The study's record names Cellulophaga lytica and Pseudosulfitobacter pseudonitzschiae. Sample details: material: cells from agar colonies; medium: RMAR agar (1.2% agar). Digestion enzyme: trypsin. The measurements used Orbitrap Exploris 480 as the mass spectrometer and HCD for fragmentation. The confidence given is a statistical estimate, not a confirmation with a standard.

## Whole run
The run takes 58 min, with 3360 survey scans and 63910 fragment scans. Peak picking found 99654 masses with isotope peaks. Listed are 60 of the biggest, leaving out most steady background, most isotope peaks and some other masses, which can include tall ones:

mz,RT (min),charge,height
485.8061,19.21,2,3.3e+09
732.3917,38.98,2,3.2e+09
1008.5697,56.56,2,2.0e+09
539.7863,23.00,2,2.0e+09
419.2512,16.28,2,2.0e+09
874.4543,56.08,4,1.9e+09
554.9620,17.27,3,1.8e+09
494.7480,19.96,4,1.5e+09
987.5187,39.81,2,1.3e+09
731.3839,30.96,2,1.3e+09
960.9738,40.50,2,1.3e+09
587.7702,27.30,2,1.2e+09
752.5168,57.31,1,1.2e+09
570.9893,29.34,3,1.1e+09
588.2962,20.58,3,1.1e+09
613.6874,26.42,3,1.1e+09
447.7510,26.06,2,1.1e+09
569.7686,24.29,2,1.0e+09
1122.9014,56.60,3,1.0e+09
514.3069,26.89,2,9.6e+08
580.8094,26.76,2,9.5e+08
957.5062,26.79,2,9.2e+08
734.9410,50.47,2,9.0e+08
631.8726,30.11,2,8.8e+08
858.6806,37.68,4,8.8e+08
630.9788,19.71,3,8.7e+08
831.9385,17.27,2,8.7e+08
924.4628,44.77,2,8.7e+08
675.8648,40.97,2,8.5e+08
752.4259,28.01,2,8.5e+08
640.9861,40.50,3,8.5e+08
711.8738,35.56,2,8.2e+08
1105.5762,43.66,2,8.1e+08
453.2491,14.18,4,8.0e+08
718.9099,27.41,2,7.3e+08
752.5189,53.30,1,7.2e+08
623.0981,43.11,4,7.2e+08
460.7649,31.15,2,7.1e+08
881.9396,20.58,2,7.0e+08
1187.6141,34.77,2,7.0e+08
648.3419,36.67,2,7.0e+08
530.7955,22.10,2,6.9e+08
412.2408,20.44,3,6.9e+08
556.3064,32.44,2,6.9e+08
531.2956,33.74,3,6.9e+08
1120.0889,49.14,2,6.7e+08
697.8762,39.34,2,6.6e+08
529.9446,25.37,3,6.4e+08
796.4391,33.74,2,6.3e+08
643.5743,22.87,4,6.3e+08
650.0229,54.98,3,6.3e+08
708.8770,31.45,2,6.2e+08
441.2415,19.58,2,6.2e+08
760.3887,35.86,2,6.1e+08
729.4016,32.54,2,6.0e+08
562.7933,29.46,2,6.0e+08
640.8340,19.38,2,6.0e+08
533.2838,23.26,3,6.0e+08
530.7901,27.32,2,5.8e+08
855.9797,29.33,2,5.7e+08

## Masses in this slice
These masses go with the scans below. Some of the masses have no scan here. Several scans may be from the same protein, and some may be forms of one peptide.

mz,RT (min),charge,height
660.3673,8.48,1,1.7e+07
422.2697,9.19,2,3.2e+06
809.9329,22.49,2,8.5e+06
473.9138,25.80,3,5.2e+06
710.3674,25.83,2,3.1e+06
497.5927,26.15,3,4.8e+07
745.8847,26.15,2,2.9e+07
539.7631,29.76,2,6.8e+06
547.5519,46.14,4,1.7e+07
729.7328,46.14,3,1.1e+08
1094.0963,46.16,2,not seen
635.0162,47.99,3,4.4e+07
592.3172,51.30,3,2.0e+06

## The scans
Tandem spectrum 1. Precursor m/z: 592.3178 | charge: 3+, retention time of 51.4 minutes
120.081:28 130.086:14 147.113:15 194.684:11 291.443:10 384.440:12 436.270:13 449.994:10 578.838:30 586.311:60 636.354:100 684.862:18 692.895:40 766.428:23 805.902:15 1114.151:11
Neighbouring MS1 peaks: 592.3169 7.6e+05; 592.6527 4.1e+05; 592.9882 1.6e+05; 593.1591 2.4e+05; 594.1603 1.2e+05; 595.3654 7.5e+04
Identified fragments: 147.113 -> y1; 436.270 -> y8²⁺; 578.838 -> y11²⁺; 636.354 -> y12²⁺; 692.895 -> y13²⁺; 766.428 -> y14²⁺; 130.086 -> y1-NH3; 586.311 -> precursor-H2O³⁺; 120.081 -> imm(F)
Proposed sequence: QDFLDAVDRIVGGLEK (confidence 0.90)
From: ATP-dependent zinc metalloprotease FtsH (ftsH, F0RAL5)

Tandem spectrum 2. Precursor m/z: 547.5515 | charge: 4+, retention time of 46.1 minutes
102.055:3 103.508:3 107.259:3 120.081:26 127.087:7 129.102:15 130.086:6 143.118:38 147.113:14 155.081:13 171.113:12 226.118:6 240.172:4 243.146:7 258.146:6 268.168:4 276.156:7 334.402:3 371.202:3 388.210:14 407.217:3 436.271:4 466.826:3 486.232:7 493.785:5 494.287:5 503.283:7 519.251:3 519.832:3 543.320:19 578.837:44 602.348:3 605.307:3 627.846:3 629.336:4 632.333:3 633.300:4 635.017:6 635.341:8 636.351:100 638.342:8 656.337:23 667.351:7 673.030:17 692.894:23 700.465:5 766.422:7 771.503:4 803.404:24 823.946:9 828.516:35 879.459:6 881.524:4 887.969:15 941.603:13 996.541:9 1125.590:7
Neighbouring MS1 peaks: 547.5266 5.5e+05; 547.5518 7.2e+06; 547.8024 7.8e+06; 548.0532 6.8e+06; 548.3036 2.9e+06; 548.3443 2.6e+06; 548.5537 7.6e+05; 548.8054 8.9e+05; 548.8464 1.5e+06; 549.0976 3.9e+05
Against scan 1, this peptide measures about 412.25 Da heavier. The peaks in common include that scan's y1, y8²⁺, y11²⁺, y12²⁺, y13²⁺ and y14²⁺.
Identified fragments: 147.113 -> y1; 276.156 -> y2; 503.283 -> y5; 602.348 -> y6; 436.271 -> y8²⁺; 493.785 -> y9²⁺; 543.320 -> y10²⁺; 578.837 -> y11²⁺; 636.351 -> y12²⁺; 692.894 -> y13²⁺; 766.422 -> y14²⁺; 823.946 -> y15²⁺; 887.969 -> y16²⁺; 635.017 -> y17³⁺; 673.030 -> y18³⁺; 171.113 -> b2; 656.337 -> b6; 803.404 -> b7; 129.102 -> y1-H2O; 130.086 -> y1-NH3; 258.146 -> y2-H2O; 879.459 -> y16-NH3²⁺; 143.118 -> a2; 243.146 -> internal NK; 371.202 -> internal NKQ; 486.232 -> internal NKQD; 102.055 -> imm(E); 120.081 -> imm(F); 494.287 -> y9²⁺ 13C
Proposed sequence: AVNKQDFLDAVDRIVGGLEK (confidence 0.99)
From: ATP-dependent zinc metalloprotease FtsH (ftsH, F0RAL5)
Likely interfering peptide: GPIGALLDVLK, charge 2, m/z 548.34; its peaks: 155.081 -> b2; 268.168 -> b3; 700.465 -> y6; 771.503 -> y7; 828.516 -> y8; 941.603 -> y9

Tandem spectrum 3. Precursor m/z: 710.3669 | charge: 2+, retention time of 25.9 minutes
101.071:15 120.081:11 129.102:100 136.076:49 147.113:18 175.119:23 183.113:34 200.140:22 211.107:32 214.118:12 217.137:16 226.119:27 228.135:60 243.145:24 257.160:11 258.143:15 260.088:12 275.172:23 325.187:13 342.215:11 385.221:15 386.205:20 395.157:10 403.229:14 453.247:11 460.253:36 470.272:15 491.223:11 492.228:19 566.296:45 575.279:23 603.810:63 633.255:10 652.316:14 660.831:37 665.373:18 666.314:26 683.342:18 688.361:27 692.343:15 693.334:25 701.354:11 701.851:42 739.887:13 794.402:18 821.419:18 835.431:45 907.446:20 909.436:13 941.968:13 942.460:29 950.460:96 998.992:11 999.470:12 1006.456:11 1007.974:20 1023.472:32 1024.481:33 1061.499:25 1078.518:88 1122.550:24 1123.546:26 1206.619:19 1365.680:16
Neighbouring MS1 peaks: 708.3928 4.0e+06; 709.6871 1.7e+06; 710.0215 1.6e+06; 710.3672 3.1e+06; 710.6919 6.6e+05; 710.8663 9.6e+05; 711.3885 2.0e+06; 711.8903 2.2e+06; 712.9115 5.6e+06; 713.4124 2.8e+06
Identified fragments: 175.119 -> y1; 460.253 -> y4; 575.279 -> y5; 688.361 -> y6; 835.431 -> y7; 950.460 -> y8; 1078.518 -> y9; 1206.619 -> y10; 603.810 -> y10²⁺; 660.831 -> y11²⁺; 214.118 -> b2; 342.215 -> b3; 470.272 -> b4; 1061.499 -> y9-NH3; 652.316 -> y11-NH3²⁺; 325.187 -> b3-NH3; 453.247 -> b4-NH3; 701.354 -> precursor-H2O²⁺; 701.851 -> precursor-NH3²⁺; 101.071 -> imm(Q); 120.081 -> imm(F)
Proposed sequence: VNKQDFLDAVDR (confidence 0.99)
From: ATP-dependent zinc metalloprotease FtsH (ftsH, F0RAL5)

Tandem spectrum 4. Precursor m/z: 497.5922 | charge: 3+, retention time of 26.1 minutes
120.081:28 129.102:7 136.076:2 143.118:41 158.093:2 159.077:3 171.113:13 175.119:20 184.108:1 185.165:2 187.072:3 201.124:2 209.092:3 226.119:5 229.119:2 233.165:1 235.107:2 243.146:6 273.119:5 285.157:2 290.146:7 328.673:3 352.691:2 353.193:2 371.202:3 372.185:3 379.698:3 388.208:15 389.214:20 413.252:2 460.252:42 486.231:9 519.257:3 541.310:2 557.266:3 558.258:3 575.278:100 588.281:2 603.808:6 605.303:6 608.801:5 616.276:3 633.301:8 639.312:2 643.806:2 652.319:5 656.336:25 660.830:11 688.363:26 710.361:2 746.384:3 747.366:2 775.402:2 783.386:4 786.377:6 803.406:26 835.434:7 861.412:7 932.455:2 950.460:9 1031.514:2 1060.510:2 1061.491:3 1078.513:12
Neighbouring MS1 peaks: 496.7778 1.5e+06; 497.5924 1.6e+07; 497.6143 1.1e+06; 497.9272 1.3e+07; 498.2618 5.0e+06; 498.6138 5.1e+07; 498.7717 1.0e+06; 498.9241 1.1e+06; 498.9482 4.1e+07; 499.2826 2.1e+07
Relative to scan 3, the neutral mass is about 71.04 Da heavier. The peaks in common include scan 3's y4, y5, y6, y7, y8, y9, y10²⁺ and y11²⁺. Shifted by that mass: that scan's b2 to 285.157 (b3 here), b3 to 413.252 (b4 here), b4 to 541.310 (b5 here).
Identified fragments: 175.119 -> y1; 290.146 -> y2; 389.214 -> y3; 460.252 -> y4; 575.278 -> y5; 688.363 -> y6; 835.434 -> y7; 950.460 -> y8; 1078.513 -> y9; 603.808 -> y10²⁺; 660.830 -> y11²⁺; 710.361 -> y12²⁺; 171.113 -> b2; 285.157 -> b3; 413.252 -> b4; 541.310 -> b5; 656.336 -> b6; 328.673 -> b6²⁺; 803.406 -> b7; 1031.514 -> b9; 158.093 -> y1-NH3; 273.119 -> y2-NH3; 371.202 -> y3-H2O; 372.185 -> y3-NH3; 557.266 -> y5-H2O; 558.258 -> y5-NH3; 932.455 -> y8-H2O; 1060.510 -> y9-H2O; 1061.491 -> y9-NH3; 652.319 -> y11-NH3²⁺; 639.312 -> b6-NH3; 786.377 -> b7-NH3; 143.118 -> a2; 159.077 -> internal DA-CO; 187.072 -> internal DA; 201.124 -> internal LD-CO; 229.119 -> internal LD; 243.146 -> internal NK; 486.231 -> internal NKQD; 519.257 -> internal KQDF; 120.081 -> imm(F)
Proposed sequence: AVNKQDFLDAVDR (confidence 0.99)
From: ATP-dependent zinc metalloprotease FtsH (ftsH, F0RAL5)

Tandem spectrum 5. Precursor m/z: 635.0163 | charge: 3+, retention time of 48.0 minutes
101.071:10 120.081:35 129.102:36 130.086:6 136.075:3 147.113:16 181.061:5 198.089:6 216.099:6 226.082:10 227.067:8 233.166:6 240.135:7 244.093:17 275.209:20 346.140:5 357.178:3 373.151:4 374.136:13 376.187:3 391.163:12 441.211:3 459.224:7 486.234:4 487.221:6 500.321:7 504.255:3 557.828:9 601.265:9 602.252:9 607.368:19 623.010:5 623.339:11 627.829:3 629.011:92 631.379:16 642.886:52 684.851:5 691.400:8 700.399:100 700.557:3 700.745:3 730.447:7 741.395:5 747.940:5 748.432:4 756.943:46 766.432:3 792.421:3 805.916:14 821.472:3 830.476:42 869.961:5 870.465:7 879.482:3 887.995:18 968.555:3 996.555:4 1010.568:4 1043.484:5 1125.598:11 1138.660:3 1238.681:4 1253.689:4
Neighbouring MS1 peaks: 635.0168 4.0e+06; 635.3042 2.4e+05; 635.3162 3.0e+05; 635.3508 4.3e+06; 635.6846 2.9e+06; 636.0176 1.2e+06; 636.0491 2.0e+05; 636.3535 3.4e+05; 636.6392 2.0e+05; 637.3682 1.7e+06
Compared with scan 1, the neutral mass is about 128.10 Da heavier. Shared peaks include that scan's y1. Shifted by that mass, divided by the ion's charge: that scan's y8²⁺ to 500.321 (y9²⁺ here), y11²⁺ to 642.886 (y12²⁺ here), y12²⁺ to 700.399 (y13²⁺ here), y13²⁺ to 756.943 (y14²⁺ here), y14²⁺ to 830.476 (y15²⁺ here).
Identified fragments: 147.113 -> y1; 275.209 -> y2; 631.379 -> y6; 730.447 -> y7; 500.321 -> y9²⁺; 557.828 -> y10²⁺; 607.368 -> y11²⁺; 642.886 -> y12²⁺; 700.399 -> y13²⁺; 756.943 -> y14²⁺; 830.476 -> y15²⁺; 887.995 -> y16²⁺; 244.093 -> b2; 391.163 -> b3; 129.102 -> y1-H2O; 130.086 -> y1-NH3; 691.400 -> y13-H2O²⁺; 747.940 -> y14-H2O²⁺; 748.432 -> y14-NH3²⁺; 821.472 -> y15-H2O²⁺; 879.482 -> y16-NH3²⁺; 226.082 -> b2-H2O; 227.067 -> b2-NH3; 373.151 -> b3-H2O; 374.136 -> b3-NH3; 486.234 -> b4-H2O; 487.221 -> b4-NH3; 601.265 -> b5-H2O; 602.252 -> b5-NH3; 1043.484 -> b9-NH3; 627.829 -> b11-H2O²⁺; 684.851 -> b13-H2O²⁺; 741.395 -> b14-H2O²⁺; 805.916 -> b15-H2O²⁺; 869.961 -> b16-H2O²⁺; 101.071 -> a1; 216.099 -> a2; 629.011 -> precursor-H2O³⁺; 357.178 -> internal GGLE; 376.187 -> internal DFL; 120.081 -> imm(F); 870.465 -> b16-H2O²⁺ 13C
Proposed sequence: QDFLDAVDRIVGGLEKK (confidence 0.99)
From: ATP-dependent zinc metalloprotease FtsH (ftsH, F0RAL5)

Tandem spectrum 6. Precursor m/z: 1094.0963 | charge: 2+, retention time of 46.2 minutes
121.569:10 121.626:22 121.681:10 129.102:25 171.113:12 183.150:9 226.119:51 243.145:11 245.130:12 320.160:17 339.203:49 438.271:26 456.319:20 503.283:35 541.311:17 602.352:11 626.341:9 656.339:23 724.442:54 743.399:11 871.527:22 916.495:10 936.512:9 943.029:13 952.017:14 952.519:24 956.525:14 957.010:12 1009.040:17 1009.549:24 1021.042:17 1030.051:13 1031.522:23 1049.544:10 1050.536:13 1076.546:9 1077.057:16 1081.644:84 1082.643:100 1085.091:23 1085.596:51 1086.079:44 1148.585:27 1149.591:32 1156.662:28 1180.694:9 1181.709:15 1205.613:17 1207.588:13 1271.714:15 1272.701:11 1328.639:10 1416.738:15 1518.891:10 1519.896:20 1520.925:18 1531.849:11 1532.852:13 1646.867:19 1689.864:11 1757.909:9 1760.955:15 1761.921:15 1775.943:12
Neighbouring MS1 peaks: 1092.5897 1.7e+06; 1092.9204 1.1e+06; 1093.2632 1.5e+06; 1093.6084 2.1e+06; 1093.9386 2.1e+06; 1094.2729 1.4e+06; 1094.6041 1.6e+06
Same neutral mass as scan 2, at another charge and at about the same time. Recurring here: scan 2's b2, b6, y5 and y6.
Identified fragments: 503.283 -> y5; 602.352 -> y6; 871.527 -> y8; 1156.662 -> y11; 1271.714 -> y12; 1531.849 -> y14; 1646.867 -> y15; 952.017 -> y17²⁺; 1009.040 -> y18²⁺; 171.113 -> b2; 541.311 -> b5; 656.339 -> b6; 916.495 -> b8; 1031.522 -> b9; 956.525 -> b18²⁺; 1021.042 -> b19²⁺; 129.102 -> y1-H2O; 1757.909 -> y16-NH3; 943.029 -> y17-H2O²⁺; 1085.091 -> precursor-H2O²⁺; 1085.596 -> precursor-NH3²⁺; 952.519 -> y17²⁺ 13C; 1009.549 -> y18²⁺ 13C; 1532.852 -> y14 13C
Proposed sequence: AVNKQDFLDAVDRIVGGLEK (confidence 0.99)
From: ATP-dependent zinc metalloprotease FtsH (ftsH, F0RAL5)

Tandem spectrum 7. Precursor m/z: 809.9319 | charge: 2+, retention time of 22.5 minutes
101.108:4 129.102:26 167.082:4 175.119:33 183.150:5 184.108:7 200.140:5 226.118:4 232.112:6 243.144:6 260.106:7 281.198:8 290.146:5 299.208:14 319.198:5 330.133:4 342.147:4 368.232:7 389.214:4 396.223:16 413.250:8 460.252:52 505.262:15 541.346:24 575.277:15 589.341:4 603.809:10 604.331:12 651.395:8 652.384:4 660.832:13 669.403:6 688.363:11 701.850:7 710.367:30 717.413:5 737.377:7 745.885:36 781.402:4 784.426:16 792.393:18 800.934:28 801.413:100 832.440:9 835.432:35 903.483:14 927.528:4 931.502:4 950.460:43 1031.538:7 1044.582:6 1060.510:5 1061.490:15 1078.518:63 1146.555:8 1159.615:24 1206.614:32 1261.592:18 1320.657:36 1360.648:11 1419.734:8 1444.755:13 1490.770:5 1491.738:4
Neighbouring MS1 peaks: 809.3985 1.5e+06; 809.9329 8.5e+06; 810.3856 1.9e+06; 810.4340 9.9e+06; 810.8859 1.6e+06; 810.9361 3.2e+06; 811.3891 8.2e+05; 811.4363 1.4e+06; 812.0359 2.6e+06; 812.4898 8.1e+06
Relative to scan 4, the neutral mass is about 128.09 Da heavier. Recurring here: scan 4's y5, y6, y7, y8, y9, y10²⁺, y11²⁺ and y12²⁺. Shifted by that mass: that scan's b2 to 299.208 (b3 here), b3 to 413.250 (b4 here), b4 to 541.346 (b5 here), b5 to 669.403 (b6 here), b6 to 784.426 (b7 here).
Identified fragments: 175.119 -> y1; 290.146 -> y2; 389.214 -> y3; 460.252 -> y4; 575.277 -> y5; 688.363 -> y6; 835.432 -> y7; 950.460 -> y8; 1078.518 -> y9; 1206.614 -> y10; 603.809 -> y10²⁺; 1320.657 -> y11; 660.832 -> y11²⁺; 1419.734 -> y12; 710.367 -> y12²⁺; 1490.770 -> y13; 745.885 -> y13²⁺; 200.140 -> b2; 299.208 -> b3; 413.250 -> b4; 541.346 -> b5; 669.403 -> b6; 784.426 -> b7; 931.502 -> b8; 1044.582 -> b9; 1159.615 -> b10; 1444.755 -> b13; 1060.510 -> y9-H2O; 1061.490 -> y9-NH3; 701.850 -> y12-NH3²⁺; 737.377 -> y13-NH3²⁺; 281.198 -> b3-H2O; 396.223 -> b4-NH3; 651.395 -> b6-H2O; 652.384 -> b6-NH3; 101.108 -> a1; 800.934 -> precursor-H2O²⁺; 801.413 -> precursor-NH3²⁺; 243.144 -> internal NK
Proposed sequence: KAVNKQDFLDAVDR (confidence 0.99)
From: ATP-dependent zinc metalloprotease FtsH (ftsH, F0RAL5)
Likely interfering peptide: QMVDDQADIVGETAK, charge 2, m/z 810.38; its peaks: 260.106 -> b2; 319.198 -> y3; 505.262 -> y5; 604.331 -> y6; 717.413 -> y7; 832.440 -> y8; 903.483 -> y9; 1031.538 -> y10; 1261.592 -> y12

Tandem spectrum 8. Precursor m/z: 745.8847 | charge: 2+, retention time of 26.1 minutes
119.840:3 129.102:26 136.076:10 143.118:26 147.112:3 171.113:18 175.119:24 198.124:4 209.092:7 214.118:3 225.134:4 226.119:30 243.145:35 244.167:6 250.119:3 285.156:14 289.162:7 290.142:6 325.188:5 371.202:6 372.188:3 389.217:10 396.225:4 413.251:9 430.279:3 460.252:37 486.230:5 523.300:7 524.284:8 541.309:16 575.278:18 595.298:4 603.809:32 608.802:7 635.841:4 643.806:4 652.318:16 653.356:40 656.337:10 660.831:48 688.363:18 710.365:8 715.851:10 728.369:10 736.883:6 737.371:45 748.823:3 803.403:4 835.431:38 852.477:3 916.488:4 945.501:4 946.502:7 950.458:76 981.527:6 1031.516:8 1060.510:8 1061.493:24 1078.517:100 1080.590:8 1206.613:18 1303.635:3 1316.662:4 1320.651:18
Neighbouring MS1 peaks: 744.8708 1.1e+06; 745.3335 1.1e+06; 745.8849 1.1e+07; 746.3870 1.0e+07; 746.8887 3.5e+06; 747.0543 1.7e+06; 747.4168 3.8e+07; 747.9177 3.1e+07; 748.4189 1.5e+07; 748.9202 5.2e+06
The same neutral mass as scan 4, at another charge and at about the same time. Recurring here: that scan's y5, y6, y7, y8, y9, y10²⁺, y11²⁺ and y12²⁺.
Identified fragments: 175.119 -> y1; 389.217 -> y3; 460.252 -> y4; 575.278 -> y5; 688.363 -> y6; 835.431 -> y7; 950.458 -> y8; 1078.517 -> y9; 1206.613 -> y10; 603.809 -> y10²⁺; 1320.651 -> y11; 660.831 -> y11²⁺; 710.365 -> y12²⁺; 171.113 -> b2; 285.156 -> b3; 413.251 -> b4; 541.309 -> b5; 656.337 -> b6; 803.403 -> b7; 916.488 -> b8; 1031.516 -> b9; 371.202 -> y3-H2O; 372.188 -> y3-NH3; 1060.510 -> y9-H2O; 1061.493 -> y9-NH3; 595.298 -> y10-NH3²⁺; 1303.635 -> y11-NH3; 652.318 -> y11-NH3²⁺; 396.225 -> b4-NH3; 523.300 -> b5-H2O; 524.284 -> b5-NH3; 143.118 -> a2; 736.883 -> precursor-H2O²⁺; 737.371 -> precursor-NH3²⁺; 214.118 -> internal VN; 243.145 -> internal NK; 486.230 -> internal NKQD
Proposed sequence: AVNKQDFLDAVDR (confidence 0.99)
From: ATP-dependent zinc metalloprotease FtsH (ftsH, F0RAL5)

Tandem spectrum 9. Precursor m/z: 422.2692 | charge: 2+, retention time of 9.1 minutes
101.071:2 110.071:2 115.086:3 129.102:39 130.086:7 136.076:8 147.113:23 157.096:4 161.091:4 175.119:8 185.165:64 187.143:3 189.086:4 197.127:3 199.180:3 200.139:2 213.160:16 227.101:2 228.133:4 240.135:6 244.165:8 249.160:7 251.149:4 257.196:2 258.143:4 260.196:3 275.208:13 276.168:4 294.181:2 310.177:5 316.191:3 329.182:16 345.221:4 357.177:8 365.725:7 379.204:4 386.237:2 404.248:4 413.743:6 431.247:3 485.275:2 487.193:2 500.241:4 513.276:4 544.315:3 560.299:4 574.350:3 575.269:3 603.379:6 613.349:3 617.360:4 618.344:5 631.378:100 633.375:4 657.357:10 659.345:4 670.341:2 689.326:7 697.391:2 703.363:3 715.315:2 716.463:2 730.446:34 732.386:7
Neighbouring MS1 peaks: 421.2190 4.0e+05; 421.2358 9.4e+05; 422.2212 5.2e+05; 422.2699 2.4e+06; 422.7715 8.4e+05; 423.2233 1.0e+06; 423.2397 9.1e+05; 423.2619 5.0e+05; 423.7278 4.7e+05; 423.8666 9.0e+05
Relative to scan 5, this peptide measures about 1059.50 Da lighter. The peaks in common include scan 5's y1, y2, y6 and y7.
Identified fragments: 147.113 -> y1; 275.208 -> y2; 404.248 -> y3; 574.350 -> y5; 631.378 -> y6; 316.191 -> y6²⁺; 730.446 -> y7; 365.725 -> y7²⁺; 213.160 -> b2; 129.102 -> y1-H2O; 130.086 -> y1-NH3; 257.196 -> y2-H2O; 386.237 -> y3-H2O; 185.165 -> a2; 157.096 -> internal VG; 228.133 -> internal GGL; 240.135 -> internal EK-H2O; 258.143 -> internal EK; 357.177 -> internal GGLE
Proposed sequence: IVGGLEKK (confidence 0.95)
From: ATP-dependent zinc metalloprotease FtsH (ftsH, F0RAL5)

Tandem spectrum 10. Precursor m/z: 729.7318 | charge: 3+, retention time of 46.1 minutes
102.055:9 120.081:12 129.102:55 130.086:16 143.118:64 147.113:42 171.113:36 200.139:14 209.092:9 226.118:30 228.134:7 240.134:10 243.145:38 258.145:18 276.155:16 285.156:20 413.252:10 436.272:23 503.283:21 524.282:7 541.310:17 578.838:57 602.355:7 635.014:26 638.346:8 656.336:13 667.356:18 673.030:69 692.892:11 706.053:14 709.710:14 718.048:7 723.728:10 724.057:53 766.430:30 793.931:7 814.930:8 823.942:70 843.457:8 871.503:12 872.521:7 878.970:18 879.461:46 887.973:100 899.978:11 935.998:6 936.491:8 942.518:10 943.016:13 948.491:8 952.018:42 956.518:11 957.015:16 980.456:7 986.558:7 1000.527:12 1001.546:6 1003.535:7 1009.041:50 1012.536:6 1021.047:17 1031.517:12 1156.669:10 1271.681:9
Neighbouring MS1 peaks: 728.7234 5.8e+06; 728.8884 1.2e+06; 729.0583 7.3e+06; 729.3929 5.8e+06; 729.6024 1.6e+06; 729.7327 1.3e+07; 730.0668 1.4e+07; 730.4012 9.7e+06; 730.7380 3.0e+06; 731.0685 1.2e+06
Same neutral mass as scan 2, at another charge and at about the same time. The peaks in common include scan 2's y8²⁺, y11²⁺, y13²⁺, y14²⁺, y15²⁺, y16²⁺, y17³⁺ and y18³⁺.
Identified fragments: 147.113 -> y1; 276.155 -> y2; 503.283 -> y5; 602.355 -> y6; 436.272 -> y8²⁺; 986.558 -> y9; 1156.669 -> y11; 578.838 -> y11²⁺; 692.892 -> y13²⁺; 766.430 -> y14²⁺; 823.942 -> y15²⁺; 887.973 -> y16²⁺; 952.018 -> y17²⁺; 635.014 -> y17³⁺; 1009.041 -> y18²⁺; 673.030 -> y18³⁺; 706.053 -> y19³⁺; 171.113 -> b2; 285.156 -> b3; 413.252 -> b4; 541.310 -> b5; 656.336 -> b6; 1031.517 -> b9; 899.978 -> b17²⁺; 956.518 -> b18²⁺; 1021.047 -> b19²⁺; 129.102 -> y1-H2O; 130.086 -> y1-NH3; 258.145 -> y2-H2O; 814.930 -> y15-H2O²⁺; 878.970 -> y16-H2O²⁺; 879.461 -> y16-NH3²⁺; 943.016 -> y17-H2O²⁺; 1000.527 -> y18-NH3²⁺; 524.282 -> b5-NH3; 143.118 -> a2; 723.728 -> precursor-H2O³⁺; 724.057 -> precursor-NH3³⁺; 228.134 -> internal GGL; 243.145 -> internal NK; 102.055 -> imm(E); 120.081 -> imm(F); 957.015 -> b18²⁺ 13C
Proposed sequence: AVNKQDFLDAVDRIVGGLEK (confidence 0.99)
From: ATP-dependent zinc metalloprotease FtsH (ftsH, F0RAL5)

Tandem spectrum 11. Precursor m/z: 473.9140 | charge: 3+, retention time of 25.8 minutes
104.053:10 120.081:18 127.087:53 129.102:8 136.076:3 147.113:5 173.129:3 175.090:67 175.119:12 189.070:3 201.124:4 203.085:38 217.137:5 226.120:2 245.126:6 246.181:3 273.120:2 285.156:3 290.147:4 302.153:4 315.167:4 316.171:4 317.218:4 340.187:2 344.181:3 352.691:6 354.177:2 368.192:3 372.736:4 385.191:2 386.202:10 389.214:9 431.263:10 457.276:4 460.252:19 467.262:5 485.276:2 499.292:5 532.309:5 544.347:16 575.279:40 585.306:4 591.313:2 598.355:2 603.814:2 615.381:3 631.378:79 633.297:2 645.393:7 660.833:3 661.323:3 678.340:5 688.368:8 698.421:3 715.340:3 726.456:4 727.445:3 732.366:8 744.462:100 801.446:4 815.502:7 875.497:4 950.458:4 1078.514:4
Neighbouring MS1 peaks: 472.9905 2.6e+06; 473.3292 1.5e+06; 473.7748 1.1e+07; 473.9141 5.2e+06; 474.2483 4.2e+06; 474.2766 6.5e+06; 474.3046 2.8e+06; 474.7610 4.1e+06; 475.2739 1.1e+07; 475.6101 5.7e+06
Same neutral mass as scan 3, in a different charge state and at about the same time. Shared peaks include that scan's y1, y4, y5, y6, y8, y9, y10²⁺ and y11²⁺.
Identified fragments: 175.119 -> y1; 290.147 -> y2; 389.214 -> y3; 460.252 -> y4; 575.279 -> y5; 688.368 -> y6; 950.458 -> y8; 1078.514 -> y9; 603.814 -> y10²⁺; 660.833 -> y11²⁺; 585.306 -> b5; 732.366 -> b6; 273.120 -> y2-NH3; 715.340 -> b6-NH3; 120.081 -> imm(F)
Proposed sequence: VNKQDFLDAVDR (confidence 0.99)
From: ATP-dependent zinc metalloprotease FtsH (ftsH, F0RAL5)

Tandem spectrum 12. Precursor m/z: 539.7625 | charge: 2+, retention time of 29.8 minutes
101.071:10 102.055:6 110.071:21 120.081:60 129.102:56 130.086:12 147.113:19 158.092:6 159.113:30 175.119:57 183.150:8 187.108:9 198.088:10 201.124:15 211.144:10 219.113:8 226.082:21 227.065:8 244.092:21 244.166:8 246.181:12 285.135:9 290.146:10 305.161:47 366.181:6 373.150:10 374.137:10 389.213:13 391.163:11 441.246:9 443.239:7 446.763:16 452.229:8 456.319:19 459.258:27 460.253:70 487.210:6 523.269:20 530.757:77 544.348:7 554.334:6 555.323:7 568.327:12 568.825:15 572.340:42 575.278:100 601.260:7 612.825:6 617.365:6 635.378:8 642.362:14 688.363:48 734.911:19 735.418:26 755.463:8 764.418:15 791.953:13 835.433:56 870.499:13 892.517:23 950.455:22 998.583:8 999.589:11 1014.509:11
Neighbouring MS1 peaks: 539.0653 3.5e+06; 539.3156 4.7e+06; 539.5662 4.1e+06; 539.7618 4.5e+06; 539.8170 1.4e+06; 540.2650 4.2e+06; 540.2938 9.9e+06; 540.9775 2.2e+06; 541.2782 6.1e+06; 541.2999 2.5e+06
Compared with scan 3, the neutral mass is about 341.21 Da lighter. The peaks in common include that scan's y1, y4, y5, y6, y7 and y8.
Identified fragments: 175.119 -> y1; 290.146 -> y2; 389.213 -> y3; 460.253 -> y4; 575.278 -> y5; 688.363 -> y6; 835.433 -> y7; 950.455 -> y8; 244.092 -> b2; 391.163 -> b3; 158.092 -> y1-NH3; 226.082 -> b2-H2O; 227.065 -> b2-NH3; 373.150 -> b3-H2O; 374.137 -> b3-NH3; 601.260 -> b5-H2O; 101.071 -> a1; 530.757 -> precursor-H2O²⁺; 120.081 -> imm(F)
Proposed sequence: QDFLDAVDR (confidence 0.99)
From: ATP-dependent zinc metalloprotease FtsH (ftsH, F0RAL5)

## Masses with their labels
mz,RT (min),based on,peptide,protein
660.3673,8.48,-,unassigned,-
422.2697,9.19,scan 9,IVGGLEKK,ftsH
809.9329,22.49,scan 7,KAVNKQDFLDAVDR,ftsH
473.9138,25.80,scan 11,VNKQDFLDAVDR,ftsH
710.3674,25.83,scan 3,VNKQDFLDAVDR,ftsH
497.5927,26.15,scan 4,AVNKQDFLDAVDR,ftsH
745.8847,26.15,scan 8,AVNKQDFLDAVDR,ftsH
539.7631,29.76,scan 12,QDFLDAVDR,ftsH
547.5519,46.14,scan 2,AVNKQDFLDAVDRIVGGLEK,ftsH
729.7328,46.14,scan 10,AVNKQDFLDAVDRIVGGLEK,ftsH
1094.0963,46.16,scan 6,AVNKQDFLDAVDRIVGGLEK,ftsH
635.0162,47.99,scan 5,QDFLDAVDRIVGGLEKK,ftsH
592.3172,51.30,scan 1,QDFLDAVDRIVGGLEK,ftsH

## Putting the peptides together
- Scans 1, 2, 3, 4, 5, 6, 7, 8, 9, 10, 11 and 12: 8 peptides of ATP-dependent zinc metalloprotease FtsH (ftsH, F0RAL5). These scans cover residues 423-444 of its 660 residues.